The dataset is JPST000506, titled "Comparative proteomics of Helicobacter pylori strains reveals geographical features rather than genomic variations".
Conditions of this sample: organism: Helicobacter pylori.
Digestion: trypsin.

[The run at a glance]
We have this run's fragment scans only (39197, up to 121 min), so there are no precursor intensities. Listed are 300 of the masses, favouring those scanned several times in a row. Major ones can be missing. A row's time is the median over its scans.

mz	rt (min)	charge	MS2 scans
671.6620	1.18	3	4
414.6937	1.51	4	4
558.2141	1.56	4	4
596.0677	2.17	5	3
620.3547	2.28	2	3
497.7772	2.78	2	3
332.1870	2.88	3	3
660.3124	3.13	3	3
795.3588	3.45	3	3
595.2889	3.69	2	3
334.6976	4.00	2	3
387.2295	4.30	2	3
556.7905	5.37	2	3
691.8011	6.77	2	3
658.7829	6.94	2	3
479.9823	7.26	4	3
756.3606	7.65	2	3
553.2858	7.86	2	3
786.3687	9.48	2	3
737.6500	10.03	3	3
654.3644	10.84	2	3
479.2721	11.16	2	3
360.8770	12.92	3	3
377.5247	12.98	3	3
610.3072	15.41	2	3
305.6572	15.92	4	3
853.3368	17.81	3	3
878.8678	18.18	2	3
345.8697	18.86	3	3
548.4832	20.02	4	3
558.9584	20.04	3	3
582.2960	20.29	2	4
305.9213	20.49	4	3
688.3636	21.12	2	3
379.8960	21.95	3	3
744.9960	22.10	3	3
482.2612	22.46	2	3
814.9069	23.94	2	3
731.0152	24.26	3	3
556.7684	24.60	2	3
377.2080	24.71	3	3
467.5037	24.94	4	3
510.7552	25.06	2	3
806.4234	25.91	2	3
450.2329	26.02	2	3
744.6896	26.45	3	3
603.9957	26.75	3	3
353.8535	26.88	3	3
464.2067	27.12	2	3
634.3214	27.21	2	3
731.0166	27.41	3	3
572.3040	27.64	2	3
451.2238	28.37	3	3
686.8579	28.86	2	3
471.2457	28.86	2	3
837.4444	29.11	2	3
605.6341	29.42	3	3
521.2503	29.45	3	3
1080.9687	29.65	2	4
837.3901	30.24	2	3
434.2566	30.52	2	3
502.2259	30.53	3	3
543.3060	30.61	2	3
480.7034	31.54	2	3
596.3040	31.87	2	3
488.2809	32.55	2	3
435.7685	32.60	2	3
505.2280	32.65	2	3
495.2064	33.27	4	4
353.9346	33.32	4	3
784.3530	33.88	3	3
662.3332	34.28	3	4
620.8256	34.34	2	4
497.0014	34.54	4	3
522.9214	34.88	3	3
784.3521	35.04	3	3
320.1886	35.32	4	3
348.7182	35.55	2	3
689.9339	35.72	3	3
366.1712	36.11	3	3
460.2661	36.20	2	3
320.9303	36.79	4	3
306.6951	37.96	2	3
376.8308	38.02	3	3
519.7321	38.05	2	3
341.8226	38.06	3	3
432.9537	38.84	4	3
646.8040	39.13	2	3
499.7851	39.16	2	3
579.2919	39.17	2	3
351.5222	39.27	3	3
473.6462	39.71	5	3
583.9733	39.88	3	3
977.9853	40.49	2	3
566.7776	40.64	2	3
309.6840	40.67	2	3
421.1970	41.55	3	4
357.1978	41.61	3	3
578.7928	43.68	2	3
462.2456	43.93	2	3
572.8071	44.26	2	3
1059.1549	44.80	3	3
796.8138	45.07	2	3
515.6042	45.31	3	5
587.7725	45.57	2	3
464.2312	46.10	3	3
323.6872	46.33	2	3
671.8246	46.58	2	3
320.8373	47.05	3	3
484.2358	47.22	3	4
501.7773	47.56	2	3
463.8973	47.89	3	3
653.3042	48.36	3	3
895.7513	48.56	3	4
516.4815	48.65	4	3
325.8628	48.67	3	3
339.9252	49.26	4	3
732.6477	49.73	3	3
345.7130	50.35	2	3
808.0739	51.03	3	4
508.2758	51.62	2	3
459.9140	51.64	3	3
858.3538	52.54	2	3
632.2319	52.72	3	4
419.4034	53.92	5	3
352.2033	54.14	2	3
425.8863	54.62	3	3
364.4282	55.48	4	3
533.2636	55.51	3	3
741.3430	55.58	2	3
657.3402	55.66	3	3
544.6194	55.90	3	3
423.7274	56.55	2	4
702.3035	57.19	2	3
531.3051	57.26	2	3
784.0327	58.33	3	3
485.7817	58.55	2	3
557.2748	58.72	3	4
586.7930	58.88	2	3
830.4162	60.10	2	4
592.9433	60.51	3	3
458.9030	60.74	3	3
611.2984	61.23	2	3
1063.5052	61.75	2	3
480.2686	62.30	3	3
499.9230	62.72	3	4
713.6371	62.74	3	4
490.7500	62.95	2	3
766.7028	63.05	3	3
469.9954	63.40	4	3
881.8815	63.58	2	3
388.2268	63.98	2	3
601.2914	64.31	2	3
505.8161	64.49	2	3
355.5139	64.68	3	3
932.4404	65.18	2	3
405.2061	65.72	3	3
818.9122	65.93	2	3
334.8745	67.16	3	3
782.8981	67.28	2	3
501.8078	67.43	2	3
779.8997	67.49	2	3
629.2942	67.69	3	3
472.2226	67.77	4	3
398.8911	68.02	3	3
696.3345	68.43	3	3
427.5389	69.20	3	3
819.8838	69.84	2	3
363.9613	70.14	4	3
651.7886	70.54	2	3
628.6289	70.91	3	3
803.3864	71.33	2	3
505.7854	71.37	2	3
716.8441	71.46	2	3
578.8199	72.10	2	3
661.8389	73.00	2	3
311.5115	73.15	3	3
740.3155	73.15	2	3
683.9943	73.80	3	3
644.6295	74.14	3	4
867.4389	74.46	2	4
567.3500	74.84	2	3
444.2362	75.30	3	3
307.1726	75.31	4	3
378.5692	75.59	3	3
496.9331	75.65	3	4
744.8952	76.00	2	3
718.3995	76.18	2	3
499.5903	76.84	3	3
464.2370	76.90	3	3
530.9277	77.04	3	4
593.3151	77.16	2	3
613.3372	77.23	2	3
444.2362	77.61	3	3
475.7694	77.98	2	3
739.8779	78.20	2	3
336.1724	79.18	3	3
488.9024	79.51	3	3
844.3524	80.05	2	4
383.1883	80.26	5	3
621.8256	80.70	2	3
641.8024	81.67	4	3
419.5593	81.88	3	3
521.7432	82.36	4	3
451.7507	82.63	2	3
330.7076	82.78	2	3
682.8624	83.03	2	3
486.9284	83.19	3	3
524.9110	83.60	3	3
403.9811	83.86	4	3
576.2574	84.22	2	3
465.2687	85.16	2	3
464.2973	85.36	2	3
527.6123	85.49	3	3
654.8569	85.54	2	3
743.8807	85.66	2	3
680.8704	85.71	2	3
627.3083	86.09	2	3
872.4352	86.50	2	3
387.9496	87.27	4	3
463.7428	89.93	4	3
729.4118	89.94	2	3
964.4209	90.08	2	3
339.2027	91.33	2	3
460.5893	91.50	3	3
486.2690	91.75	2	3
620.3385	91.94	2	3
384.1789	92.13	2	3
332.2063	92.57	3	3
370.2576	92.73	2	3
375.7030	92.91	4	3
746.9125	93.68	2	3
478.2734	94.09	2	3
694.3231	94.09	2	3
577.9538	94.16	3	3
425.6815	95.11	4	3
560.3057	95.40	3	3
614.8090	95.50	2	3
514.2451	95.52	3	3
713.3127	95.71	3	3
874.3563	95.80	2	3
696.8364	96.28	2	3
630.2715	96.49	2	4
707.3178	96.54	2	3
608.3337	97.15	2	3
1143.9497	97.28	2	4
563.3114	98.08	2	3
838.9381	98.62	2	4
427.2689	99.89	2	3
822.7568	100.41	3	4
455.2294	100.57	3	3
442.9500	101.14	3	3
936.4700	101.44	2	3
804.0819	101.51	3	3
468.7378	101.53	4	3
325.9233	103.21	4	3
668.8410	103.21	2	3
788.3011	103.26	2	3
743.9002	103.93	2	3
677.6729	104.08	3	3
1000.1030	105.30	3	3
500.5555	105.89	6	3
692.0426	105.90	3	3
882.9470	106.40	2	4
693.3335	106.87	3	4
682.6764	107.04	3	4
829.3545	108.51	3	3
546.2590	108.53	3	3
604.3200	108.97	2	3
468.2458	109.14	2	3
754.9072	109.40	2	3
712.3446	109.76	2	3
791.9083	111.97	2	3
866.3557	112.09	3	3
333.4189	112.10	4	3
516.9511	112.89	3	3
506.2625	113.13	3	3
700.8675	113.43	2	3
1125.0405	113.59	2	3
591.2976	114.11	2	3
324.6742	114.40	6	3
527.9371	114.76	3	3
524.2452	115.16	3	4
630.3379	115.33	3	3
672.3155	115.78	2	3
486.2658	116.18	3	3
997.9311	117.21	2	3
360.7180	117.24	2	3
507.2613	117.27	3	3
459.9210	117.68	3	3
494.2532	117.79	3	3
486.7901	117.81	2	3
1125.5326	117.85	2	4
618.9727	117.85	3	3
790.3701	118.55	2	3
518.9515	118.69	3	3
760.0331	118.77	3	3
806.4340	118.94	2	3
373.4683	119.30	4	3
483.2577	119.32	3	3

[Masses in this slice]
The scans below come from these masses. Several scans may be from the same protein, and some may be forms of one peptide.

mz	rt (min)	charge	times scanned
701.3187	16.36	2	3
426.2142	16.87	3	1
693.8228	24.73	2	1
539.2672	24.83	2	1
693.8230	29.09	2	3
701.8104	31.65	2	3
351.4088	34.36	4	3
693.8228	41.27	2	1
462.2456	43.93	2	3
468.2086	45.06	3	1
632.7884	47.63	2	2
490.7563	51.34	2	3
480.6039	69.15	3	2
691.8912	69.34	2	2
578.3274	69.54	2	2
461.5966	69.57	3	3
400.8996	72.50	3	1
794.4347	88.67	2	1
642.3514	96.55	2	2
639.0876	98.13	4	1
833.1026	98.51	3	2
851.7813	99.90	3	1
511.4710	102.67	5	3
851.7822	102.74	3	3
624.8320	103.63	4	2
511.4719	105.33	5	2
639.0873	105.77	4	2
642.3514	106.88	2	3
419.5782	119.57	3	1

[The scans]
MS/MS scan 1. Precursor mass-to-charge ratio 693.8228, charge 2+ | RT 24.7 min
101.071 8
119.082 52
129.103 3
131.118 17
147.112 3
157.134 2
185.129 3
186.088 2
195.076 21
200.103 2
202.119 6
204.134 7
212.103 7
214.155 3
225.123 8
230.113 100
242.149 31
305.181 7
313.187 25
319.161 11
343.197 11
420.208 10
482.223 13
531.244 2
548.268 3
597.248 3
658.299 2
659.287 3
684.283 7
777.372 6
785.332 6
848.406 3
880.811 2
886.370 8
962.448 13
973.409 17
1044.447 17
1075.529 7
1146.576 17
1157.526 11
Assignment: TQIASTTSDYD(+57.02)K
Probability: 0.70
From: Chaperonin GroEL (groEL, P42383), if the peptide is right
Peak identities:
101.071 8 immonium Q
119.082 52 n/a
129.103 3 y1-H2O
131.118 17 n/a
147.112 3 y1
157.134 2 internal IA-CO
185.129 3 internal IA
186.088 2 n/a
195.076 21 n/a
200.103 2 n/a
202.119 6 a2
204.134 7 n/a
212.103 7 b2-H2O
214.155 3 internal QI-CO
225.123 8 n/a
230.113 100 b2
242.149 31 internal QI
305.181 7 n/a
313.187 25 internal QIA
319.161 11 y2
343.197 11 b3
420.208 10 n/a
482.223 13 y3
531.244 2 n/a
548.268 3 n/a
597.248 3 y4
658.299 2 n/a
659.287 3 n/a
684.283 7 y5
777.372 6 n/a
785.332 6 y6
848.406 3 n/a
880.811 2 n/a
886.370 8 y7
962.448 13 n/a
973.409 17 y8
1044.447 17 y9
1075.529 7 n/a
1146.576 17 n/a
1157.526 11 y10

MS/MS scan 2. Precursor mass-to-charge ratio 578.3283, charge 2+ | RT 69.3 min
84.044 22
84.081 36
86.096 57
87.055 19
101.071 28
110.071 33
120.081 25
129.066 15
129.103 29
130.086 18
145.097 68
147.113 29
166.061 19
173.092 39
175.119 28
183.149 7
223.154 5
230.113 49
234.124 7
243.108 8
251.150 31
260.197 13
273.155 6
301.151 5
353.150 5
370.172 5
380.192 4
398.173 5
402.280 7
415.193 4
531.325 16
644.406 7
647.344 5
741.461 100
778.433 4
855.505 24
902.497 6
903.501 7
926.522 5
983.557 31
Assignment: TAGANPIEVKR
Probability: 0.99
From: Chaperonin GroEL (groEL, P42383)
Peak identities:
84.044 22 immonium E-H2O
84.081 36 immonium K-NH3
86.096 57 immonium L/I
87.055 19 immonium N
101.071 28 internal AG-CO
110.071 33 n/a
120.081 25 n/a
129.066 15 internal AG
129.103 29 n/a
130.086 18 n/a
145.097 68 a2
147.113 29 n/a
166.061 19 n/a
173.092 39 b2
175.119 28 y1
183.149 7 n/a
223.154 5 n/a
230.113 49 b3
234.124 7 n/a
243.108 8 internal GAN
251.150 31 n/a
260.197 13 n/a
273.155 6 a4
301.151 5 b4
353.150 5 n/a
370.172 5 n/a
380.192 4 n/a
398.173 5 n/a
402.280 7 y3
415.193 4 b5
531.325 16 y4
644.406 7 y5
647.344 5 n/a
741.461 100 y6
778.433 4 n/a
855.505 24 y7
902.497 6 n/a
903.501 7 n/a
926.522 5 n/a
983.557 31 y9

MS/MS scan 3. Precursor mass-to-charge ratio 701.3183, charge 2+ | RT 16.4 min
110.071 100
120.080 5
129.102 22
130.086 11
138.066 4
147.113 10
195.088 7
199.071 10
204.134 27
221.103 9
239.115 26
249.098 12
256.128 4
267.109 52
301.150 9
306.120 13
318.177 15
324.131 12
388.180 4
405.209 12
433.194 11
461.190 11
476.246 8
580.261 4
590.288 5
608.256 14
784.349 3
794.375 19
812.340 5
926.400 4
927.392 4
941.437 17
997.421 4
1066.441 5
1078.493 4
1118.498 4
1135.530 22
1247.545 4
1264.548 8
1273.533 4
Assignment: HEGHFGFNASNGK
Probability: 0.99
From: Chaperonin GroEL (groEL, P42383)
Peak identities:
110.071 100 immonium H
120.080 5 immonium F
129.102 22 y1-H2O
130.086 11 y1-NH3
138.066 4 n/a
147.113 10 y1
195.088 7 internal GH
199.071 10 n/a
204.134 27 y2
221.103 9 n/a
239.115 26 a2
249.098 12 b2-H2O
256.128 4 n/a
267.109 52 b2
301.150 9 y3-NH3
306.120 13 b3-H2O
318.177 15 y3
324.131 12 b3
388.180 4 y4-NH3
405.209 12 y4
433.194 11 a4
461.190 11 b4
476.246 8 y5
580.261 4 a5
590.288 5 y6
608.256 14 b5
784.349 3 a7
794.375 19 y8
812.340 5 b7
926.400 4 b8
927.392 4 n/a
941.437 17 y9
997.421 4 b9
1066.441 5 b10-H2O
1078.493 4 y10
1118.498 4 y11-NH3
1135.530 22 y11
1247.545 4 y12-NH3
1264.548 8 y12
1273.533 4 n/a

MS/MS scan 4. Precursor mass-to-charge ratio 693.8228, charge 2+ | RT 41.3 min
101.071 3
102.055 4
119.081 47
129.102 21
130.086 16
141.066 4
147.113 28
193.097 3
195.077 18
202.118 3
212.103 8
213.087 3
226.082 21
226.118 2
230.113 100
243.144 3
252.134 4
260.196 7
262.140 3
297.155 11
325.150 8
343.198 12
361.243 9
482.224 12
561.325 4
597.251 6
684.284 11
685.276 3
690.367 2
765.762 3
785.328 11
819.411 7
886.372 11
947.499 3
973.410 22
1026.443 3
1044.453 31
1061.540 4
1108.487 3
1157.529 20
Assignment: TQIASTTSDYD(+57.02)K
Probability: 0.45
Next best: TQIASTTSD(+57.02)YDK 0.15
The peaks do not settle the modification site.
From: Chaperonin GroEL (groEL, P42383), if the peptide is right
Peak identities for the first candidate:
101.071 3 immonium Q
102.055 4 n/a
119.081 47 n/a
129.102 21 y1-H2O
130.086 16 y1-NH3
141.066 4 n/a
147.113 28 y1
193.097 3 n/a
195.077 18 n/a
202.118 3 a2
212.103 8 b2-H2O
213.087 3 b2-NH3
226.082 21 n/a
226.118 2 n/a
230.113 100 b2
243.144 3 n/a
252.134 4 n/a
260.196 7 n/a
262.140 3 n/a
297.155 11 n/a
325.150 8 n/a
343.198 12 b3
361.243 9 n/a
482.224 12 y3
561.325 4 n/a
597.251 6 y4
684.284 11 y5
685.276 3 n/a
690.367 2 n/a
765.762 3 n/a
785.328 11 y6
819.411 7 n/a
886.372 11 y7
947.499 3 n/a
973.410 22 y8
1026.443 3 y9-H2O
1044.453 31 y9
1061.540 4 n/a
1108.487 3 n/a
1157.529 20 y10

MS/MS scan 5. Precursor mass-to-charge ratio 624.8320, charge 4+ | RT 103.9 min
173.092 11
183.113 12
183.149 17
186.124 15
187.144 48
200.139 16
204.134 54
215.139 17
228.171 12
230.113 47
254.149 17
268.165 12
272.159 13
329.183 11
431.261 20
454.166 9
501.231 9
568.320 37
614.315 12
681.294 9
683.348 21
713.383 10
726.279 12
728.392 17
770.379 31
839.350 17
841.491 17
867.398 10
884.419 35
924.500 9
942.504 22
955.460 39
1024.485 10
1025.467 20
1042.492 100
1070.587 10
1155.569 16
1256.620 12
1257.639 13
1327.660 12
Assignment: KVGGKEEITQVATISANSDHNIGK
Probability: 0.99
From: Chaperonin GroEL (groEL, P42383)
Peak identities:
173.092 11 internal AT
183.113 12 n/a
183.149 17 n/a
186.124 15 y2-H2O
187.144 48 internal IT-CO
200.139 16 n/a
204.134 54 y2
215.139 17 internal IT
228.171 12 b2
230.113 47 internal TQ
254.149 17 internal VAT-H2O
268.165 12 b3-NH3
272.159 13 internal VAT
329.183 11 internal TQV
431.261 20 y4
454.166 9 internal NSDH
501.231 9 n/a
568.320 37 y5
614.315 12 n/a
681.294 9 n/a
683.348 21 y6
713.383 10 n/a
726.279 12 n/a
728.392 17 b7
770.379 31 y7
839.350 17 n/a
841.491 17 n/a
867.398 10 y8-NH3
884.419 35 y8
924.500 9 n/a
942.504 22 n/a
955.460 39 y9
1024.485 10 y10-H2O
1025.467 20 y10-NH3
1042.492 100 y10
1070.587 10 b10
1155.569 16 y11
1256.620 12 y12
1257.639 13 n/a
1327.660 12 y13

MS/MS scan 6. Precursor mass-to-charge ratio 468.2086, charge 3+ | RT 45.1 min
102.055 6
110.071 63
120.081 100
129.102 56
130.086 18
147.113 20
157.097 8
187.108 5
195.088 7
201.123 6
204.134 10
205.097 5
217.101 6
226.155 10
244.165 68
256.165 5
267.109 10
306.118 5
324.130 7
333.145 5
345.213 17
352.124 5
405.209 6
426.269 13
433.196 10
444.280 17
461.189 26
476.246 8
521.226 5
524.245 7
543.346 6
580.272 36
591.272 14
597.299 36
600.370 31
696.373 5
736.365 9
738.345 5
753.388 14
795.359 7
Relative to scan 3, this peptide measures about 0.98 Da heavier. Recurring here: that scan's b2, b3, b4, y1, y2, y4 and y5. Shifted by that mass: scan 3's y6 to 591.27, y8 to 795.36.
Assignment: HEGHFGFN(+0.98)ASNGK
Probability: 0.98
From: Chaperonin GroEL (groEL, P42383)
Peak identities:
102.055 6 immonium E
110.071 63 immonium H
120.081 100 immonium F
129.102 56 y1-H2O
130.086 18 y1-NH3
147.113 20 y1
157.097 8 n/a
187.108 5 y2-NH3
195.088 7 internal GH
201.123 6 n/a
204.134 10 y2
205.097 5 internal FG
217.101 6 n/a
226.155 10 n/a
244.165 68 n/a
256.165 5 n/a
267.109 10 b2
306.118 5 b3-H2O
324.130 7 b3
333.145 5 b6++
345.213 17 n/a
352.124 5 n/a
405.209 6 y4
426.269 13 n/a
433.196 10 a4
444.280 17 n/a
461.189 26 b4
476.246 8 y5
521.226 5 n/a
524.245 7 n/a
543.346 6 n/a
580.272 36 n/a
591.272 14 y6
597.299 36 n/a
600.370 31 n/a
696.373 5 n/a
736.365 9 n/a
738.345 5 y7
753.388 14 n/a
795.359 7 y8

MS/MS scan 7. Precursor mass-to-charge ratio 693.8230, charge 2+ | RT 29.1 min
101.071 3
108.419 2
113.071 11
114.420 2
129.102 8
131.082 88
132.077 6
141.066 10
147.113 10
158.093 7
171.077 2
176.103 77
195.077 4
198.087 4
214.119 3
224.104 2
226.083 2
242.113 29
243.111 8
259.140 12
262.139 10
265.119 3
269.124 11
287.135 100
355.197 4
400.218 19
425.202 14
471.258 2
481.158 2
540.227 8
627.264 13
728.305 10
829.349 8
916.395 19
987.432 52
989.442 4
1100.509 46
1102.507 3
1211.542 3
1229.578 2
Assignment: (+57.02)-TQIASTTSDYDK
Probability: 0.70
From: Chaperonin GroEL (groEL, P42383), if the peptide is right
Peak identities:
101.071 3 immonium Q
108.419 2 n/a
113.071 11 n/a
114.420 2 n/a
129.102 8 y1-H2O
131.082 88 a1
132.077 6 n/a
141.066 10 n/a
147.113 10 y1
158.093 7 n/a
171.077 2 n/a
176.103 77 n/a
195.077 4 n/a
198.087 4 n/a
214.119 3 n/a
224.104 2 n/a
226.083 2 n/a
242.113 29 n/a
243.111 8 n/a
259.140 12 a2
262.139 10 y2
265.119 3 n/a
269.124 11 b2-H2O
287.135 100 b2
355.197 4 n/a
400.218 19 b3
425.202 14 y3
471.258 2 b4
481.158 2 internal SDYD
540.227 8 y4
627.264 13 y5
728.305 10 y6
829.349 8 y7
916.395 19 y8
987.432 52 y9
989.442 4 n/a
1100.509 46 y10
1102.507 3 n/a
1211.542 3 y11-NH3
1229.578 2 n/a

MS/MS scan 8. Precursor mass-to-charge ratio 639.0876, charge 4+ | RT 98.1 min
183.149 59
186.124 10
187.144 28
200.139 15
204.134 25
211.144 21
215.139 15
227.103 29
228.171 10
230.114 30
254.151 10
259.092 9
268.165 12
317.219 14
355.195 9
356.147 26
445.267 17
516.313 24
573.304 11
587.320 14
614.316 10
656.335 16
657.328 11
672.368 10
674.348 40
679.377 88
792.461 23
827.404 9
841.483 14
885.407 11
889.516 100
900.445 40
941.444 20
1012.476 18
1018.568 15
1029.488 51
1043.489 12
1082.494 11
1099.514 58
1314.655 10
Assignment: KVGGKEEITQVATISANSDH(+57.02)NIGK
Probability: 0.30
Next best: KVGGKEEITQVATISANSD(+57.02)HNIGK 0.05
The peaks do not settle the modification site.
From: Chaperonin GroEL (groEL, P42383), if the peptide is right
Peak identities for the first candidate:
183.149 59 n/a
186.124 10 y2-H2O
187.144 28 n/a
200.139 15 n/a
204.134 25 y2
211.144 21 b2-NH3
215.139 15 n/a
227.103 29 n/a
228.171 10 b2
230.114 30 n/a
254.151 10 n/a
259.092 9 n/a
268.165 12 b3-NH3
317.219 14 y3
355.195 9 n/a
356.147 26 n/a
445.267 17 n/a
516.313 24 n/a
573.304 11 n/a
587.320 14 n/a
614.316 10 n/a
656.335 16 n/a
657.328 11 y12++
672.368 10 n/a
674.348 40 n/a
679.377 88 n/a
792.461 23 n/a
827.404 9 y7
841.483 14 b8
885.407 11 n/a
889.516 100 n/a
900.445 40 n/a
941.444 20 y8
1012.476 18 y9
1018.568 15 n/a
1029.488 51 n/a
1043.489 12 n/a
1082.494 11 y10-NH3
1099.514 58 y10
1314.655 10 n/a

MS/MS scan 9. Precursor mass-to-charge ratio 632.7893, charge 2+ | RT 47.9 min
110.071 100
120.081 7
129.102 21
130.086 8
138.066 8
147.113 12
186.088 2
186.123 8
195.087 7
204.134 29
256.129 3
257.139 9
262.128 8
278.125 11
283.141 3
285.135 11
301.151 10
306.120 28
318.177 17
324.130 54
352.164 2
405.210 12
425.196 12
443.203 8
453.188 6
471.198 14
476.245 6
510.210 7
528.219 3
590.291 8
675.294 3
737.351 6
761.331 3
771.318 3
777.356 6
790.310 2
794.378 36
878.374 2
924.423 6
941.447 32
Relative to scan 3, the neutral mass is about 137.06 Da lighter. Shared peaks include scan 3's y1, y2, y3, y4, y5, y6, y8 and y9. Shifted by that mass: that scan's b4 to 324.13 (b3 here), b5 to 471.20 (b4 here), b7 to 675.29 (b6 here).
Assignment: EGHFGFNASNGK
Probability: 0.99
From: Chaperonin GroEL (groEL, P42383)
Peak identities:
110.071 100 immonium H
120.081 7 immonium F
129.102 21 y1-H2O
130.086 8 y1-NH3
138.066 8 n/a
147.113 12 y1
186.088 2 internal NA
186.123 8 y2-H2O
195.087 7 internal GH
204.134 29 y2
256.129 3 n/a
257.139 9 internal HF-CO
262.128 8 n/a
278.125 11 n/a
283.141 3 n/a
285.135 11 internal HF
301.151 10 y3-NH3
306.120 28 b3-H2O
318.177 17 y3
324.130 54 b3
352.164 2 internal FGF
405.210 12 y4
425.196 12 n/a
443.203 8 a4
453.188 6 b4-H2O
471.198 14 b4
476.245 6 y5
510.210 7 b5-H2O
528.219 3 b5
590.291 8 y6
675.294 3 b6
737.351 6 y7
761.331 3 n/a
771.318 3 b7-H2O
777.356 6 y8-NH3
790.310 2 n/a
794.378 36 y8
878.374 2 n/a
924.423 6 y9-NH3
941.447 32 y9

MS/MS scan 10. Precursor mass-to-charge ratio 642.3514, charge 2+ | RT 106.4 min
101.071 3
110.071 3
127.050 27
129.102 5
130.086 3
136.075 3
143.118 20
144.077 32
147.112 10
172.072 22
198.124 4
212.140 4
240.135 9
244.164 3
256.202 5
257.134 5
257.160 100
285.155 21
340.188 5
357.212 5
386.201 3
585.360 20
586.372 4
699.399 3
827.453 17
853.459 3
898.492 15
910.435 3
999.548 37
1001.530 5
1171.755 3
Assignment: (+57.02)-NITAGANPIEVK
Probability: 0.85
From: Chaperonin GroEL (groEL, P42383)
Peak identities:
101.071 3 n/a
110.071 3 n/a
127.050 27 n/a
129.102 5 y1-H2O
130.086 3 y1-NH3
136.075 3 n/a
143.118 20 n/a
144.077 32 a1
147.112 10 y1
172.072 22 b1
198.124 4 n/a
212.140 4 n/a
240.135 9 n/a
244.164 3 n/a
256.202 5 n/a
257.134 5 n/a
257.160 100 a2
285.155 21 b2
340.188 5 internal PIE
357.212 5 y3-H2O
386.201 3 b3
585.360 20 y5
586.372 4 n/a
699.399 3 y6
827.453 17 y8
853.459 3 n/a
898.492 15 y9
910.435 3 n/a
999.548 37 y10
1001.530 5 n/a
1171.755 3 n/a

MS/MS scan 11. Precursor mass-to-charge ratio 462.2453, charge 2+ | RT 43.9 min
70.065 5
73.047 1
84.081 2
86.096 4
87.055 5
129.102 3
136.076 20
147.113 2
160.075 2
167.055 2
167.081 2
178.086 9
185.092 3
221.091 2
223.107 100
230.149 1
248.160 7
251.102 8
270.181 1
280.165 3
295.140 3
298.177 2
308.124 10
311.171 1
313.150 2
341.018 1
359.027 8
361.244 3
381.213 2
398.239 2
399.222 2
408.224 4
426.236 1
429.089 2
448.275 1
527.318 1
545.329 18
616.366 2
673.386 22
Assignment: SYGAPSITK
Probability: 0.99
From: Chaperonin GroEL (groEL, P42383)
Peak identities:
70.065 5 immonium P
73.047 1 n/a
84.081 2 immonium K-NH3
86.096 4 immonium L/I
87.055 5 n/a
129.102 3 y1-H2O
136.076 20 immonium Y
147.113 2 y1
160.075 2 n/a
167.055 2 n/a
167.081 2 internal PS-H2O
178.086 9 n/a
185.092 3 internal PS
221.091 2 internal YG
223.107 100 a2
230.149 1 y2-H2O
248.160 7 y2
251.102 8 b2
270.181 1 n/a
280.165 3 internal PSI-H2O
295.140 3 n/a
298.177 2 internal PSI
308.124 10 b3
311.171 1 n/a
313.150 2 internal GAPS
341.018 1 n/a
359.027 8 n/a
361.244 3 y3
381.213 2 n/a
398.239 2 n/a
399.222 2 internal PSIT
408.224 4 n/a
426.236 1 n/a
429.089 2 n/a
448.275 1 y4
527.318 1 y5-H2O
545.329 18 y5
616.366 2 y6
673.386 22 y7

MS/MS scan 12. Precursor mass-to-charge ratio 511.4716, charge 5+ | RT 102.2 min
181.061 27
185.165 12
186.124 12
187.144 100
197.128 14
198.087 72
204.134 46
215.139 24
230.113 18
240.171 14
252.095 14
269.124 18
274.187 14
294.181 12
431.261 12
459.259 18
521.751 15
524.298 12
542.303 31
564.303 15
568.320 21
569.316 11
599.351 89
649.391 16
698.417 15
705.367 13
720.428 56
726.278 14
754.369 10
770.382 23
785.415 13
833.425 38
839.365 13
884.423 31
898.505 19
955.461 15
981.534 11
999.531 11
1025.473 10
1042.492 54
Against scan 5, this peptide measures about 57.02 Da heavier. Shared peaks include that scan's y2, y4, y5, y7, y8, y9 and y10. Shifted by that mass: that scan's b7 to 785.42.
Assignment: (+57.02)-KVGGKEEITQVATISANSDHNIGK
Probability: 0.50
Next best: K(+57.02)VGGKEEITQVATISANSDHNIGK 0.10; KVGGKEE(+57.02)ITQVATISANSDHNIGK 0.05
The peaks do not settle the modification site.
From: Chaperonin GroEL (groEL, P42383), if the peptide is right
Peak identities for the first candidate:
181.061 27 n/a
185.165 12 n/a
186.124 12 b1
187.144 100 n/a
197.128 14 n/a
198.087 72 n/a
204.134 46 y2
215.139 24 n/a
230.113 18 n/a
240.171 14 n/a
252.095 14 n/a
269.124 18 n/a
274.187 14 n/a
294.181 12 n/a
431.261 12 y4
459.259 18 n/a
521.751 15 y10++
524.298 12 n/a
542.303 31 n/a
564.303 15 b10++
568.320 21 y5
569.316 11 n/a
599.351 89 n/a
649.391 16 n/a
698.417 15 n/a
705.367 13 n/a
720.428 56 n/a
726.278 14 n/a
754.369 10 n/a
770.382 23 y7
785.415 13 b7
833.425 38 n/a
839.365 13 n/a
884.423 31 y8
898.505 19 b8
955.461 15 y9
981.534 11 b9-H2O
999.531 11 n/a
1025.473 10 y10-NH3
1042.492 54 y10

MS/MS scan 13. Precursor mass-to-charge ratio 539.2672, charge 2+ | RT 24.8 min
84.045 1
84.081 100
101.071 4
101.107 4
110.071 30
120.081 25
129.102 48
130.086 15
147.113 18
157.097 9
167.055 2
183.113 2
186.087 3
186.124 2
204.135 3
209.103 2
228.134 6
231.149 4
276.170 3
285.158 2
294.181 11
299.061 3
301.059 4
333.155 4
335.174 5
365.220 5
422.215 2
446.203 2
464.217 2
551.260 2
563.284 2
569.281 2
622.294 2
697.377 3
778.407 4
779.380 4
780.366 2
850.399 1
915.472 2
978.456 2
Assignment: VGAASEVEM(+57.02)K
Probability: 0.70
From: Chaperonin GroEL (groEL, P42383), if the peptide is right
Peak identities:
84.045 1 immonium E-H2O
84.081 100 immonium K-NH3
101.071 4 n/a
101.107 4 immonium K
110.071 30 n/a
120.081 25 n/a
129.102 48 a2
130.086 15 y1-NH3
147.113 18 y1
157.097 9 b2
167.055 2 n/a
183.113 2 n/a
186.087 3 n/a
186.124 2 n/a
204.135 3 n/a
209.103 2 n/a
228.134 6 b3
231.149 4 n/a
276.170 3 n/a
285.158 2 n/a
294.181 11 n/a
299.061 3 n/a
301.059 4 n/a
333.155 4 n/a
335.174 5 y2
365.220 5 n/a
422.215 2 n/a
446.203 2 y3-H2O
464.217 2 y3
551.260 2 n/a
563.284 2 y4
569.281 2 n/a
622.294 2 n/a
697.377 3 n/a
778.407 4 n/a
779.380 4 n/a
780.366 2 n/a
850.399 1 y7
915.472 2 n/a
978.456 2 y9

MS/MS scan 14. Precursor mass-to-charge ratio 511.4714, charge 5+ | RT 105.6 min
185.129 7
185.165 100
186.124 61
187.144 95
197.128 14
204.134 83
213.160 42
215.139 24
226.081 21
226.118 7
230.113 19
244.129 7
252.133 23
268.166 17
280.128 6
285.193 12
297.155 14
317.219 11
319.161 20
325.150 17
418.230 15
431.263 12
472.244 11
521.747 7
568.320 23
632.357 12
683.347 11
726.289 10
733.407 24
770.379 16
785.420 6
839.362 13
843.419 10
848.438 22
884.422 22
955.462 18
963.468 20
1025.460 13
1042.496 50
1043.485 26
Against scan 5, this peptide measures about 57.02 Da heavier. Shared peaks include scan 5's y2, y4, y5, y6, y7, y8, y9 and y10. Shifted by that mass: scan 5's b2 to 285.19, b7 to 785.42.
Assignment: (+57.02)-KVGGKEEITQVATISANSDHNIGK
Probability: 0.75
Next best: K(+57.02)VGGKEEITQVATISANSDHNIGK 0.15
The peaks do not settle the modification site.
From: Chaperonin GroEL (groEL, P42383)
Peak identities for the first candidate:
185.129 7 n/a
185.165 100 n/a
186.124 61 b1
187.144 95 internal IT-CO
197.128 14 internal IT-H2O
204.134 83 y2
213.160 42 n/a
215.139 24 internal IT
226.081 21 n/a
226.118 7 n/a
230.113 19 internal TQ
244.129 7 n/a
252.133 23 n/a
268.166 17 b2-NH3
280.128 6 n/a
285.193 12 b2
297.155 14 n/a
317.219 11 y3
319.161 20 y9+++
325.150 17 n/a
418.230 15 n/a
431.263 12 y4
472.244 11 internal EITQ
521.747 7 y10++
568.320 23 y5
632.357 12 n/a
683.347 11 y6
726.289 10 n/a
733.407 24 n/a
770.379 16 y7
785.420 6 b7
839.362 13 n/a
843.419 10 n/a
848.438 22 n/a
884.422 22 y8
955.462 18 y9
963.468 20 n/a
1025.460 13 y10-NH3
1042.496 50 y10
1043.485 26 n/a

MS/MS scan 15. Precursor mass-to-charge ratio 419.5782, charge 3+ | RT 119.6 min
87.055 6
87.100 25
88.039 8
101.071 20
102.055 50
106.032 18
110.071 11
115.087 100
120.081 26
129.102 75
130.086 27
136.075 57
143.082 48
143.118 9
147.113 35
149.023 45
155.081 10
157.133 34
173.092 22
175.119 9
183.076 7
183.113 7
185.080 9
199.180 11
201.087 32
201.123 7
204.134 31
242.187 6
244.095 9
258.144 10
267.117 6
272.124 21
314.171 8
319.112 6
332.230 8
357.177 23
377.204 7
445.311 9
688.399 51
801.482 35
Assignment: AAEAIINELK(+57.02)K
Probability: 0.75
From: Chaperonin GroEL (groEL, P42383), if the peptide is right
Peak identities:
87.055 6 immonium N
87.100 25 n/a
88.039 8 n/a
101.071 20 n/a
102.055 50 immonium E
106.032 18 n/a
110.071 11 n/a
115.087 100 a2
120.081 26 n/a
129.102 75 y1-H2O
130.086 27 y1-NH3
136.075 57 n/a
143.082 48 b2
143.118 9 n/a
147.113 35 y1
149.023 45 n/a
155.081 10 n/a
157.133 34 n/a
173.092 22 n/a
175.119 9 n/a
183.076 7 n/a
183.113 7 n/a
185.080 9 n/a
199.180 11 n/a
201.087 32 n/a
201.123 7 n/a
204.134 31 n/a
242.187 6 n/a
244.095 9 n/a
258.144 10 n/a
267.117 6 n/a
272.124 21 b3
314.171 8 internal EAI
319.112 6 n/a
332.230 8 y2
357.177 23 internal INE
377.204 7 n/a
445.311 9 y3
688.399 51 y5
801.482 35 y6

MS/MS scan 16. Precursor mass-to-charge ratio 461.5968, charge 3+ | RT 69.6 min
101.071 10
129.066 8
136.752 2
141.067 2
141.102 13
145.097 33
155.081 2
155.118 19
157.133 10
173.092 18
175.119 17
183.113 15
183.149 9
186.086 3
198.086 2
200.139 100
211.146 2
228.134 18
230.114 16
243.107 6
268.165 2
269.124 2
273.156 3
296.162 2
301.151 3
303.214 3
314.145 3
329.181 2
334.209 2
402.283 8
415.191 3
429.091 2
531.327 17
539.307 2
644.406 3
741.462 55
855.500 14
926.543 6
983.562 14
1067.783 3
Compared with scan 2, this peptide measures about 227.13 Da heavier. Shared peaks include scan 2's y1, y3, y4, y5, y6, y7 and y9.
Assignment: NITAGANPIEVKR
Probability: 0.99
From: Chaperonin GroEL (groEL, P42383)
Peak identities:
101.071 10 internal AG-CO
129.066 8 internal AG
136.752 2 n/a
141.067 2 n/a
141.102 13 n/a
145.097 33 internal TA-CO
155.081 2 internal TA-H2O
155.118 19 n/a
157.133 10 n/a
173.092 18 internal TA
175.119 17 y1
183.113 15 n/a
183.149 9 internal PI-CO
186.086 3 internal AN
198.086 2 n/a
200.139 100 a2
211.146 2 internal PI
228.134 18 b2
230.114 16 internal TAG
243.107 6 internal GAN
268.165 2 n/a
269.124 2 n/a
273.156 3 n/a
296.162 2 n/a
301.151 3 internal TAGA
303.214 3 y2
314.145 3 internal AGAN
329.181 2 b3
334.209 2 n/a
402.283 8 y3
415.191 3 n/a
429.091 2 n/a
531.327 17 y4
539.307 2 n/a
644.406 3 y5
741.462 55 y6
855.500 14 y7
926.543 6 y8
983.562 14 y9
1067.783 3 n/a

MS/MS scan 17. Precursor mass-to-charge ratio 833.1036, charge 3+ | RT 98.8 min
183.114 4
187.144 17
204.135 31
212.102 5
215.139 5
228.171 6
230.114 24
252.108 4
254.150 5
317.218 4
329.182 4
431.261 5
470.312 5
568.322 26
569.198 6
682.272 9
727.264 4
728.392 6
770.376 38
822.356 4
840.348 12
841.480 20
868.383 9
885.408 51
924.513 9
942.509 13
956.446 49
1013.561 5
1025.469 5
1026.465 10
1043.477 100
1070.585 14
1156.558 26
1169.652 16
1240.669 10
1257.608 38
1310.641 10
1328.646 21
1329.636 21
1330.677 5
Against scan 5, the neutral mass is about 0.99 Da heavier. Recurring here: that scan's b2, b7, b10, y2, y4, y5 and y7. Moved by the same mass: that scan's y8 to 885.41, y9 to 956.45, y10 to 1043.48, y11 to 1156.56, y12 to 1257.61.
Assignment: KVGGKEEITQVATISAN(+0.98)SDHNIGK
Probability: 0.98
From: Chaperonin GroEL (groEL, P42383)
Peak identities:
183.114 4 n/a
187.144 17 internal IT-CO
204.135 31 y2
212.102 5 internal TQ-H2O
215.139 5 internal IT
228.171 6 b2
230.114 24 internal TQ
252.108 4 internal HN
254.150 5 n/a
317.218 4 y3
329.182 4 internal TQV
431.261 5 y4
470.312 5 b5
568.322 26 y5
569.198 6 n/a
682.272 9 n/a
727.264 4 n/a
728.392 6 b7
770.376 38 y7
822.356 4 n/a
840.348 12 n/a
841.480 20 b8
868.383 9 y8-NH3
885.408 51 y8
924.513 9 b9-H2O
942.509 13 n/a
956.446 49 y9
1013.561 5 n/a
1025.469 5 y10-H2O
1026.465 10 n/a
1043.477 100 y10
1070.585 14 b10
1156.558 26 y11
1169.652 16 b11
1240.669 10 n/a
1257.608 38 y12
1310.641 10 y13-H2O
1328.646 21 y13
1329.636 21 n/a
1330.677 5 n/a

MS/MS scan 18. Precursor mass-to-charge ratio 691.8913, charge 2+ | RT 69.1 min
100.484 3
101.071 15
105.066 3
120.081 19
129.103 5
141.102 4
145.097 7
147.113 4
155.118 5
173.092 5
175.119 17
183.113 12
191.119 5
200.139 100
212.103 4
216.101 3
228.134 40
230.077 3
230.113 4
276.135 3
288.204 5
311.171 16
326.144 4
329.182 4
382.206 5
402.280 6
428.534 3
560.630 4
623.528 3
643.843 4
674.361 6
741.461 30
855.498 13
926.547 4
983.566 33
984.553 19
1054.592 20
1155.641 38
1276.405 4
Same neutral mass as scan 16, in a different charge state and at about the same time. The peaks in common include scan 16's b2, b3, y1, y3, y6, y7, y8 and y9.
Assignment: NITAGANPIEVKR
Probability: 0.99
From: Chaperonin GroEL (groEL, P42383)
Peak identities:
100.484 3 n/a
101.071 15 n/a
105.066 3 n/a
120.081 19 n/a
129.103 5 n/a
141.102 4 n/a
145.097 7 internal TA-CO
147.113 4 n/a
155.118 5 n/a
173.092 5 internal TA
175.119 17 y1
183.113 12 n/a
191.119 5 n/a
200.139 100 a2
212.103 4 internal NP
216.101 3 n/a
228.134 40 b2
230.077 3 n/a
230.113 4 internal TAG
276.135 3 n/a
288.204 5 n/a
311.171 16 b3-H2O
326.144 4 n/a
329.182 4 b3
382.206 5 b4-H2O
402.280 6 y3
428.534 3 n/a
560.630 4 n/a
623.528 3 n/a
643.843 4 n/a
674.361 6 n/a
741.461 30 y6
855.498 13 y7
926.547 4 y8
983.566 33 y9
984.553 19 n/a
1054.592 20 y10
1155.641 38 y11
1276.405 4 n/a

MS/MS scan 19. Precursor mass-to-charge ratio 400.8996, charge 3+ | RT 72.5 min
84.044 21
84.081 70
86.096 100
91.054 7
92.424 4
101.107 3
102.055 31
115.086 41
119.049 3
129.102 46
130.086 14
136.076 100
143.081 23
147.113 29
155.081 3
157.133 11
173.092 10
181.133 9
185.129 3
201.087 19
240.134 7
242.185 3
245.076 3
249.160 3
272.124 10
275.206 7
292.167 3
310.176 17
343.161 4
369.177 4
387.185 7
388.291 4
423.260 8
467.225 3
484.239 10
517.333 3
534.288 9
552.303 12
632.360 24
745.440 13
Assignment: AAEAIIN(+0.98)ELKK
Probability: 0.99
From: Chaperonin GroEL (groEL, P42383)
Peak identities:
84.044 21 immonium E-H2O
84.081 70 immonium K-NH3
86.096 100 immonium L/I
91.054 7 n/a
92.424 4 n/a
101.107 3 immonium K
102.055 31 immonium E
115.086 41 a2
119.049 3 n/a
129.102 46 y1-H2O
130.086 14 y1-NH3
136.076 100 n/a
143.081 23 b2
147.113 29 y1
155.081 3 n/a
157.133 11 n/a
173.092 10 n/a
181.133 9 n/a
185.129 3 n/a
201.087 19 n/a
240.134 7 n/a
242.185 3 n/a
245.076 3 n/a
249.160 3 n/a
272.124 10 b3
275.206 7 y2
292.167 3 n/a
310.176 17 n/a
343.161 4 b4
369.177 4 n/a
387.185 7 n/a
388.291 4 y3
423.260 8 n/a
467.225 3 n/a
484.239 10 n/a
517.333 3 y4
534.288 9 n/a
552.303 12 n/a
632.360 24 y5
745.440 13 y6

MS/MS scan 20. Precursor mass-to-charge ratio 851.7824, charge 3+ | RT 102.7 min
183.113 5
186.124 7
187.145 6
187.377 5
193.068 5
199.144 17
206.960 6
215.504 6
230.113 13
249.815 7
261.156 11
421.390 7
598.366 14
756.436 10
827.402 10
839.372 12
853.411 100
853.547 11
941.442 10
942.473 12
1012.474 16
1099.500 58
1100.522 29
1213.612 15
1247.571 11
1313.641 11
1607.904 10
Assignment: KVGGKEEITQVATISANSDH(+57.02)NIGK
Probability: 0.25
Next best: KVGGKEEITQVATISANSD(+57.02)HNIGK 0.05; KVGGKEEITQVATISANSDHNIGK(+57.02) 0.05
The peaks do not settle the modification site.
From: Chaperonin GroEL (groEL, P42383), if the peptide is right
Peak identities for the first candidate:
183.113 5 n/a
186.124 7 y2-H2O
187.145 6 n/a
187.377 5 n/a
193.068 5 n/a
199.144 17 n/a
206.960 6 n/a
215.504 6 n/a
230.113 13 n/a
249.815 7 n/a
261.156 11 n/a
421.390 7 n/a
598.366 14 n/a
756.436 10 n/a
827.402 10 y7
839.372 12 n/a
853.411 100 n/a
853.547 11 n/a
941.442 10 y8
942.473 12 n/a
1012.474 16 y9
1099.500 58 y10
1100.522 29 n/a
1213.612 15 n/a
1247.571 11 n/a
1313.641 11 y12
1607.904 10 n/a

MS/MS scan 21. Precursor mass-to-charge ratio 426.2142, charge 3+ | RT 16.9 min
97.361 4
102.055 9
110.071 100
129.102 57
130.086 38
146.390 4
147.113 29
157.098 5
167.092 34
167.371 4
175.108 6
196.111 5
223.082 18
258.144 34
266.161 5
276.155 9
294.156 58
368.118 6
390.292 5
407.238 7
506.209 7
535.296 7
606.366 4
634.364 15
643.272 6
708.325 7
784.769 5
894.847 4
Assignment: (+57.02)-VHLNLHDDEK
Probability: 0.80
Next best: VH(+57.02)LNLHDDEK 0.10
The peaks do not settle the modification site.
From: Chaperonin GroEL (groEL, P42383)
Peak identities for the first candidate:
97.361 4 n/a
102.055 9 immonium E
110.071 100 immonium H
129.102 57 a1
130.086 38 y1-NH3
146.390 4 n/a
147.113 29 y1
157.098 5 b1
167.092 34 n/a
167.371 4 n/a
175.108 6 n/a
196.111 5 n/a
223.082 18 n/a
258.144 34 y2-H2O
266.161 5 a2
276.155 9 y2
294.156 58 b2
368.118 6 internal HDD
390.292 5 n/a
407.238 7 b3
506.209 7 y4
535.296 7 n/a
606.366 4 n/a
634.364 15 b5
643.272 6 y5
708.325 7 n/a
784.769 5 n/a
894.847 4 n/a

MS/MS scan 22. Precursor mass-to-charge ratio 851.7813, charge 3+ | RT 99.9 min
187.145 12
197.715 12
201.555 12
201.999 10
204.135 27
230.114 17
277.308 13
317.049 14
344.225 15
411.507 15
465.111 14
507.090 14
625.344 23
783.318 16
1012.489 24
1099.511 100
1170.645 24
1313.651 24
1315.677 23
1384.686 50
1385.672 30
Assignment: KVGGKEEITQVATISANSDH(+57.02)NIGK
Probability: 0.35
From: Chaperonin GroEL (groEL, P42383), if the peptide is right
Peak identities:
187.145 12 n/a
197.715 12 n/a
201.555 12 n/a
201.999 10 n/a
204.135 27 y2
230.114 17 internal TQ
277.308 13 n/a
317.049 14 n/a
344.225 15 n/a
411.507 15 n/a
465.111 14 n/a
507.090 14 n/a
625.344 23 y5
783.318 16 n/a
1012.489 24 y9
1099.511 100 y10
1170.645 24 n/a
1313.651 24 y12
1315.677 23 n/a
1384.686 50 y13
1385.672 30 n/a

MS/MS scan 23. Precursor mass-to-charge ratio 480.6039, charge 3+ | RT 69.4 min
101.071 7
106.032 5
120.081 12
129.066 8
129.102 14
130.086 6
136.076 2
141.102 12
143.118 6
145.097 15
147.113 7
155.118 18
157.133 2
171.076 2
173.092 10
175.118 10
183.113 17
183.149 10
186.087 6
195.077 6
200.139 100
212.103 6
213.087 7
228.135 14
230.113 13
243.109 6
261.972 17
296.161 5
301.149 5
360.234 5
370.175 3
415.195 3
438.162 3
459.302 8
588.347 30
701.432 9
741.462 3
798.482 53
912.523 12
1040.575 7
Against scan 16, this peptide measures about 57.02 Da heavier. The peaks in common include that scan's b2 and y1. Moved by the same mass: scan 16's y2 to 360.23, y3 to 459.30, y4 to 588.35, y5 to 701.43, y6 to 798.48.
Assignment: NITAGANPIEVK(+57.02)R
Probability: 0.90
From: Chaperonin GroEL (groEL, P42383)
Peak identities:
101.071 7 internal AG-CO
106.032 5 n/a
120.081 12 n/a
129.066 8 internal AG
129.102 14 n/a
130.086 6 n/a
136.076 2 n/a
141.102 12 n/a
143.118 6 n/a
145.097 15 internal TA-CO
147.113 7 n/a
155.118 18 n/a
157.133 2 n/a
171.076 2 n/a
173.092 10 internal TA
175.118 10 y1
183.113 17 n/a
183.149 10 n/a
186.087 6 internal AN
195.077 6 n/a
200.139 100 a2
212.103 6 internal NP
213.087 7 n/a
228.135 14 b2
230.113 13 internal TAG
243.109 6 internal GAN
261.972 17 n/a
296.161 5 n/a
301.149 5 internal TAGA
360.234 5 y2
370.175 3 n/a
415.195 3 n/a
438.162 3 n/a
459.302 8 y3
588.347 30 y4
701.432 9 y5
741.462 3 n/a
798.482 53 y6
912.523 12 y7
1040.575 7 y9

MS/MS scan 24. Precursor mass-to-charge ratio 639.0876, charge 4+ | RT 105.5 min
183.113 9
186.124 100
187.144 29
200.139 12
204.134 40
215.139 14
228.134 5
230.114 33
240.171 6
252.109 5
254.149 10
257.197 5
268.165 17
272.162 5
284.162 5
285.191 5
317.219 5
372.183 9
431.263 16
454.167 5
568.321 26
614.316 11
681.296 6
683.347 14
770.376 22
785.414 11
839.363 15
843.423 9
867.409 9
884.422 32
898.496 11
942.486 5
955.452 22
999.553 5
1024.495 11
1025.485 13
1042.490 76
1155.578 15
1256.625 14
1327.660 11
Against scan 5, this peptide measures about 57.02 Da heavier. Recurring here: scan 5's y6, y7, y8, y9, y10, y11, y12 and y13. Shifted by that mass: scan 5's b2 to 285.19, b7 to 785.41.
Assignment: (+57.02)-KVGGKEEITQVATISANSDHNIGK
Probability: 0.85
Next best: K(+57.02)VGGKEEITQVATISANSDHNIGK 0.05
The peaks do not settle the modification site.
From: Chaperonin GroEL (groEL, P42383)
Peak identities for the first candidate:
183.113 9 n/a
186.124 100 b1
187.144 29 internal IT-CO
200.139 12 internal QV-CO
204.134 40 y2
215.139 14 internal IT
228.134 5 internal QV
230.114 33 internal TQ
240.171 6 n/a
252.109 5 internal HN
254.149 10 internal VAT-H2O
257.197 5 a2
268.165 17 b2-NH3
272.162 5 internal VAT
284.162 5 n/a
285.191 5 b2
317.219 5 y3
372.183 9 n/a
431.263 16 y4
454.167 5 internal NSDH
568.321 26 y5
614.316 11 n/a
681.296 6 n/a
683.347 14 y6
770.376 22 y7
785.414 11 b7
839.363 15 n/a
843.423 9 n/a
867.409 9 n/a
884.422 32 y8
898.496 11 b8
942.486 5 n/a
955.452 22 y9
999.553 5 b9
1024.495 11 n/a
1025.485 13 n/a
1042.490 76 y10
1155.578 15 y11
1256.625 14 y12
1327.660 11 y13

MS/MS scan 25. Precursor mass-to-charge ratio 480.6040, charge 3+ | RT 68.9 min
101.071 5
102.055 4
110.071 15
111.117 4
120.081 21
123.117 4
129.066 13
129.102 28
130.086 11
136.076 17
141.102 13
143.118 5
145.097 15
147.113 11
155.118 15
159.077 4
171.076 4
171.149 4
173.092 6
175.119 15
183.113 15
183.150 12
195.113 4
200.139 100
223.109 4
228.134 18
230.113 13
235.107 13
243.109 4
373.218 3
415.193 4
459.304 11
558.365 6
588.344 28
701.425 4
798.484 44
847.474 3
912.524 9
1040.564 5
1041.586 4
Same precursor as scan 23. The peaks in common include scan 23's b2, y1, y3, y4, y5, y6 and y7.
Assignment: NITAGANPIEVK(+57.02)R
Probability: 0.70
From: Chaperonin GroEL (groEL, P42383), if the peptide is right
Peak identities:
101.071 5 internal AG-CO
102.055 4 immonium E
110.071 15 n/a
111.117 4 n/a
120.081 21 n/a
123.117 4 n/a
129.066 13 internal AG
129.102 28 n/a
130.086 11 n/a
136.076 17 n/a
141.102 13 n/a
143.118 5 n/a
145.097 15 internal TA-CO
147.113 11 n/a
155.118 15 n/a
159.077 4 n/a
171.076 4 n/a
171.149 4 n/a
173.092 6 internal TA
175.119 15 y1
183.113 15 n/a
183.150 12 n/a
195.113 4 n/a
200.139 100 a2
223.109 4 n/a
228.134 18 b2
230.113 13 internal TAG
235.107 13 n/a
243.109 4 internal GAN
373.218 3 n/a
415.193 4 n/a
459.304 11 y3
558.365 6 n/a
588.344 28 y4
701.425 4 y5
798.484 44 y6
847.474 3 n/a
912.524 9 y7
1040.564 5 n/a
1041.586 4 n/a

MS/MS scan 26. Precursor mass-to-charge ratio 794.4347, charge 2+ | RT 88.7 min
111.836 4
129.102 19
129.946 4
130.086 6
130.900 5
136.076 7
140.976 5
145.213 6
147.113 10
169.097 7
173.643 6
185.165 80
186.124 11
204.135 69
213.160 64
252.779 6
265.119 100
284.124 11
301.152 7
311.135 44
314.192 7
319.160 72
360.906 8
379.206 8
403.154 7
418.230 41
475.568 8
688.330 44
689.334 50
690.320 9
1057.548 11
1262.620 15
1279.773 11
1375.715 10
Assignment: IVIDK(+57.02)DNTTIVDGK
Probability: 0.35
Next best: IVID(+57.02)KDNTTIVDGK 0.20; IVIDKD(+57.02)NTTIVDGK 0.20
The peaks do not settle the modification site.
From: Chaperonin GroEL (groEL, P42383), if the peptide is right
Peak identities for the first candidate:
111.836 4 n/a
129.102 19 y1-H2O
129.946 4 n/a
130.086 6 y1-NH3
130.900 5 n/a
136.076 7 n/a
140.976 5 n/a
145.213 6 n/a
147.113 10 y1
169.097 7 n/a
173.643 6 n/a
185.165 80 a2
186.124 11 y2-H2O
204.135 69 y2
213.160 64 b2
252.779 6 n/a
265.119 100 n/a
284.124 11 n/a
301.152 7 y3-H2O
311.135 44 n/a
314.192 7 n/a
319.160 72 y3
360.906 8 n/a
379.206 8 n/a
403.154 7 n/a
418.230 41 y4
475.568 8 n/a
688.330 44 n/a
689.334 50 n/a
690.320 9 n/a
1057.548 11 b9
1262.620 15 y11
1279.773 11 n/a
1375.715 10 y12

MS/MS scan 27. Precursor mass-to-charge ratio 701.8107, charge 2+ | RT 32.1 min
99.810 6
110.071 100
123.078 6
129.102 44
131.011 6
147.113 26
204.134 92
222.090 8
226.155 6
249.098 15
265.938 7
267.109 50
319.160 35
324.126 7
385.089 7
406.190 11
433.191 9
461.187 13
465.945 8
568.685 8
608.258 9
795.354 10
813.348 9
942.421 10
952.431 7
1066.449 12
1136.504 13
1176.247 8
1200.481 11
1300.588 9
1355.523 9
The same neutral mass as scan 6, in a different charge state, but 13 min earlier. A modification may sit on another residue here, which would move the fragments between the two sites. Shared peaks include scan 6's b2, b3, b4, y1, y2 and y8.
Assignment: HEGHFGFNASN(+0.98)GK
Probability: 0.99
From: Chaperonin GroEL (groEL, P42383)
Peak identities:
99.810 6 n/a
110.071 100 immonium H
123.078 6 n/a
129.102 44 y1-H2O
131.011 6 n/a
147.113 26 y1
204.134 92 y2
222.090 8 n/a
226.155 6 n/a
249.098 15 b2-H2O
265.938 7 n/a
267.109 50 b2
319.160 35 y3
324.126 7 b3
385.089 7 n/a
406.190 11 y4
433.191 9 a4
461.187 13 b4
465.945 8 n/a
568.685 8 n/a
608.258 9 b5
795.354 10 y8
813.348 9 n/a
942.421 10 y9
952.431 7 n/a
1066.449 12 b10-H2O
1136.504 13 y11
1176.247 8 n/a
1200.481 11 n/a
1300.588 9 n/a
1355.523 9 n/a

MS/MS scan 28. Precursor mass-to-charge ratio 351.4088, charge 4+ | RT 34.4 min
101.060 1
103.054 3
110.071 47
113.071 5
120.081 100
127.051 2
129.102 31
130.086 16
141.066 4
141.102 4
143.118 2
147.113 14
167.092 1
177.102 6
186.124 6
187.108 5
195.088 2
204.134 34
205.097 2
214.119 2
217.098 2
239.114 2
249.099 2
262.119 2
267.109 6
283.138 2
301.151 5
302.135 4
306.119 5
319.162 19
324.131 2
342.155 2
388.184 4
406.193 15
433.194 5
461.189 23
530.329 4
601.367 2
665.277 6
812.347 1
Same neutral mass as scan 27, at another charge, but 2 min later. The peaks in common include that scan's b2, b3, b4, y1, y2, y3 and y4.
Assignment: HEGHFGFNASN(+0.98)GK
Probability: 0.99
From: Chaperonin GroEL (groEL, P42383)
Peak identities:
101.060 1 n/a
103.054 3 n/a
110.071 47 immonium H
113.071 5 n/a
120.081 100 immonium F
127.051 2 n/a
129.102 31 y1-H2O
130.086 16 y1-NH3
141.066 4 n/a
141.102 4 n/a
143.118 2 n/a
147.113 14 y1
167.092 1 n/a
177.102 6 internal FG-CO
186.124 6 y2-H2O
187.108 5 y2-NH3
195.088 2 y4-NH3++
204.134 34 y2
205.097 2 internal FG
214.119 2 n/a
217.098 2 n/a
239.114 2 n/a
249.099 2 b2-H2O
262.119 2 internal FN
267.109 6 b2
283.138 2 n/a
301.151 5 y3-H2O
302.135 4 y3-NH3
306.119 5 b3-H2O
319.162 19 y3
324.131 2 b3
342.155 2 internal GHF
388.184 4 y4-H2O
406.193 15 y4
433.194 5 a4
461.189 23 b4
530.329 4 n/a
601.367 2 n/a
665.277 6 b6
812.347 1 b7

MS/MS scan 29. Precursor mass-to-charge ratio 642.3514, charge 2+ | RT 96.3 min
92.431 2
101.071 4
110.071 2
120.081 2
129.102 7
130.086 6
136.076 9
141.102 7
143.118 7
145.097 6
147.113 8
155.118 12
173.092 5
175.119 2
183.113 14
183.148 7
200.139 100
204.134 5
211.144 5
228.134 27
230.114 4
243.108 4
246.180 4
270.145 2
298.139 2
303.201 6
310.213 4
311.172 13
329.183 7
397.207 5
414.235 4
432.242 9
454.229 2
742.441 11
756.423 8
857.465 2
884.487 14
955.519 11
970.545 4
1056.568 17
Compared with scan 18, the neutral mass is about 99.08 Da lighter. Shared peaks include that scan's b2 and b3. Shifted by that mass: scan 18's y7 to 756.42 (y6 here), y9 to 884.49 (y8 here), y10 to 955.52 (y9 here), y11 to 1056.57 (y10 here).
Assignment: NITAGANPIE(+57.02)VK
Probability: 0.70
From: Chaperonin GroEL (groEL, P42383), if the peptide is right
Peak identities:
92.431 2 n/a
101.071 4 n/a
110.071 2 n/a
120.081 2 n/a
129.102 7 y1-H2O
130.086 6 y1-NH3
136.076 9 n/a
141.102 7 n/a
143.118 7 n/a
145.097 6 internal TA-CO
147.113 8 y1
155.118 12 n/a
173.092 5 internal TA
175.119 2 n/a
183.113 14 n/a
183.148 7 internal PI-CO
200.139 100 a2
204.134 5 n/a
211.144 5 internal PI
228.134 27 b2
230.114 4 internal TAG
243.108 4 internal GAN
246.180 4 y2
270.145 2 n/a
298.139 2 n/a
303.201 6 n/a
310.213 4 n/a
311.172 13 b3-H2O
329.183 7 b3
397.207 5 internal PIE(+57.02)
414.235 4 y7++
432.242 9 y3
454.229 2 n/a
742.441 11 n/a
756.423 8 y6
857.465 2 n/a
884.487 14 y8
955.519 11 y9
970.545 4 n/a
1056.568 17 y10

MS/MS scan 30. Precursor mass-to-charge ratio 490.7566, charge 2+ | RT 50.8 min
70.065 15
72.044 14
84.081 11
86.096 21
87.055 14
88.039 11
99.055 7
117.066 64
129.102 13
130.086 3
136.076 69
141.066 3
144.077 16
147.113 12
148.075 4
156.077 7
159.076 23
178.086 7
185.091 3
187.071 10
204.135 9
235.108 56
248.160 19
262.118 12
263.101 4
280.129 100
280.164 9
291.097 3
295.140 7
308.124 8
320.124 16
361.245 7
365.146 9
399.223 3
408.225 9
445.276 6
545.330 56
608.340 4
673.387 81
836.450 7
Compared with scan 11, this peptide measures about 57.02 Da heavier. Shared peaks include scan 11's y1, y2, y3, y5 and y7. Moved by the same mass: that scan's b2 to 308.12, b3 to 365.15.
Assignment: (+57.02)-SYGAPSITK
Probability: 0.80
From: Chaperonin GroEL (groEL, P42383), if the peptide is right
Peak identities:
70.065 15 immonium P
72.044 14 n/a
84.081 11 immonium K-NH3
86.096 21 immonium L/I
87.055 14 n/a
88.039 11 n/a
99.055 7 n/a
117.066 64 a1
129.102 13 y1-H2O
130.086 3 y1-NH3
136.076 69 immonium Y
141.066 3 n/a
144.077 16 n/a
147.113 12 y1
148.075 4 n/a
156.077 7 n/a
159.076 23 n/a
178.086 7 n/a
185.091 3 internal PS
187.071 10 n/a
204.135 9 n/a
235.108 56 n/a
248.160 19 y2
262.118 12 n/a
263.101 4 n/a
280.129 100 a2
280.164 9 n/a
291.097 3 n/a
295.140 7 n/a
308.124 8 b2
320.124 16 n/a
361.245 7 y3
365.146 9 b3
399.223 3 internal PSIT
408.225 9 n/a
445.276 6 n/a
545.330 56 y5
608.340 4 n/a
673.387 81 y7
836.450 7 y8

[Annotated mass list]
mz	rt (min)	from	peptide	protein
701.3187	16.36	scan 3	HEGHFGFNASNGK	groEL
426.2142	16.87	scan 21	(+57.02)-VHLNLHDDEK (site uncertain)	groEL
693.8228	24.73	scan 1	TQIASTTSDYD(+57.02)K (uncertain)	groEL, if the peptide is right
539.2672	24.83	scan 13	VGAASEVEM(+57.02)K (uncertain)	groEL, if the peptide is right
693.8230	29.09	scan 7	(+57.02)-TQIASTTSDYDK (uncertain)	groEL, if the peptide is right
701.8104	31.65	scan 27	HEGHFGFNASN(+0.98)GK	groEL
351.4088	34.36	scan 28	HEGHFGFNASN(+0.98)GK	groEL
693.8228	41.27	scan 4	TQIASTTSDYD(+57.02)K (only a guess)	groEL, if the peptide is right
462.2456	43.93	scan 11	SYGAPSITK	groEL
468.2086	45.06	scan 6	HEGHFGFN(+0.98)ASNGK	groEL
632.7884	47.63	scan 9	EGHFGFNASNGK	groEL
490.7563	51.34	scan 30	(+57.02)-SYGAPSITK (uncertain)	groEL, if the peptide is right
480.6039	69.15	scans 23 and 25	NITAGANPIEVK(+57.02)R	groEL
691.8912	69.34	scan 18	NITAGANPIEVKR	groEL
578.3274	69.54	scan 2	TAGANPIEVKR	groEL
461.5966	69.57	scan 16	NITAGANPIEVKR	groEL
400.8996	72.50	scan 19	AAEAIIN(+0.98)ELKK	groEL
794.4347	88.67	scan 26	IVIDK(+57.02)DNTTIVDGK (only a guess)	groEL, if the peptide is right
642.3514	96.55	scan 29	NITAGANPIE(+57.02)VK (uncertain)	groEL, if the peptide is right
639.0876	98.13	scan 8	KVGGKEEITQVATISANSDH(+57.02)NIGK (only a guess)	groEL, if the peptide is right
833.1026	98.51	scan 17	KVGGKEEITQVATISAN(+0.98)SDHNIGK	groEL
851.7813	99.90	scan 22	KVGGKEEITQVATISANSDH(+57.02)NIGK (only a guess)	groEL, if the peptide is right
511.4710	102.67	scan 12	(+57.02)-KVGGKEEITQVATISANSDHNIGK (uncertain)	groEL, if the peptide is right
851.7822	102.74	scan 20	KVGGKEEITQVATISANSDH(+57.02)NIGK (only a guess)	groEL, if the peptide is right
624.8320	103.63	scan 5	KVGGKEEITQVATISANSDHNIGK	groEL
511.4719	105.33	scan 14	(+57.02)-KVGGKEEITQVATISANSDHNIGK (site uncertain)	groEL
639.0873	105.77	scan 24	(+57.02)-KVGGKEEITQVATISANSDHNIGK (site uncertain)	groEL
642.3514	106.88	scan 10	(+57.02)-NITAGANPIEVK	groEL
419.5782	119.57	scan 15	AAEAIINELK(+57.02)K (uncertain)	groEL, if the peptide is right

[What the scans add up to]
- Scans 2, 3, 5, 6, 9, 10, 11, 14, 16, 17, 18, 19, 21, 23, 24, 27 and 28: 9 peptides of Chaperonin GroEL (groEL, P42383). These scans cover residues 42-50, 105-117, 122-132, 136-159, 425-434 and 469-481 of its 546 residues. Scans 1, 4, 7, 8, 12, 13, 15, 20, 22, 25, 26, 29 and 30 may belong here too.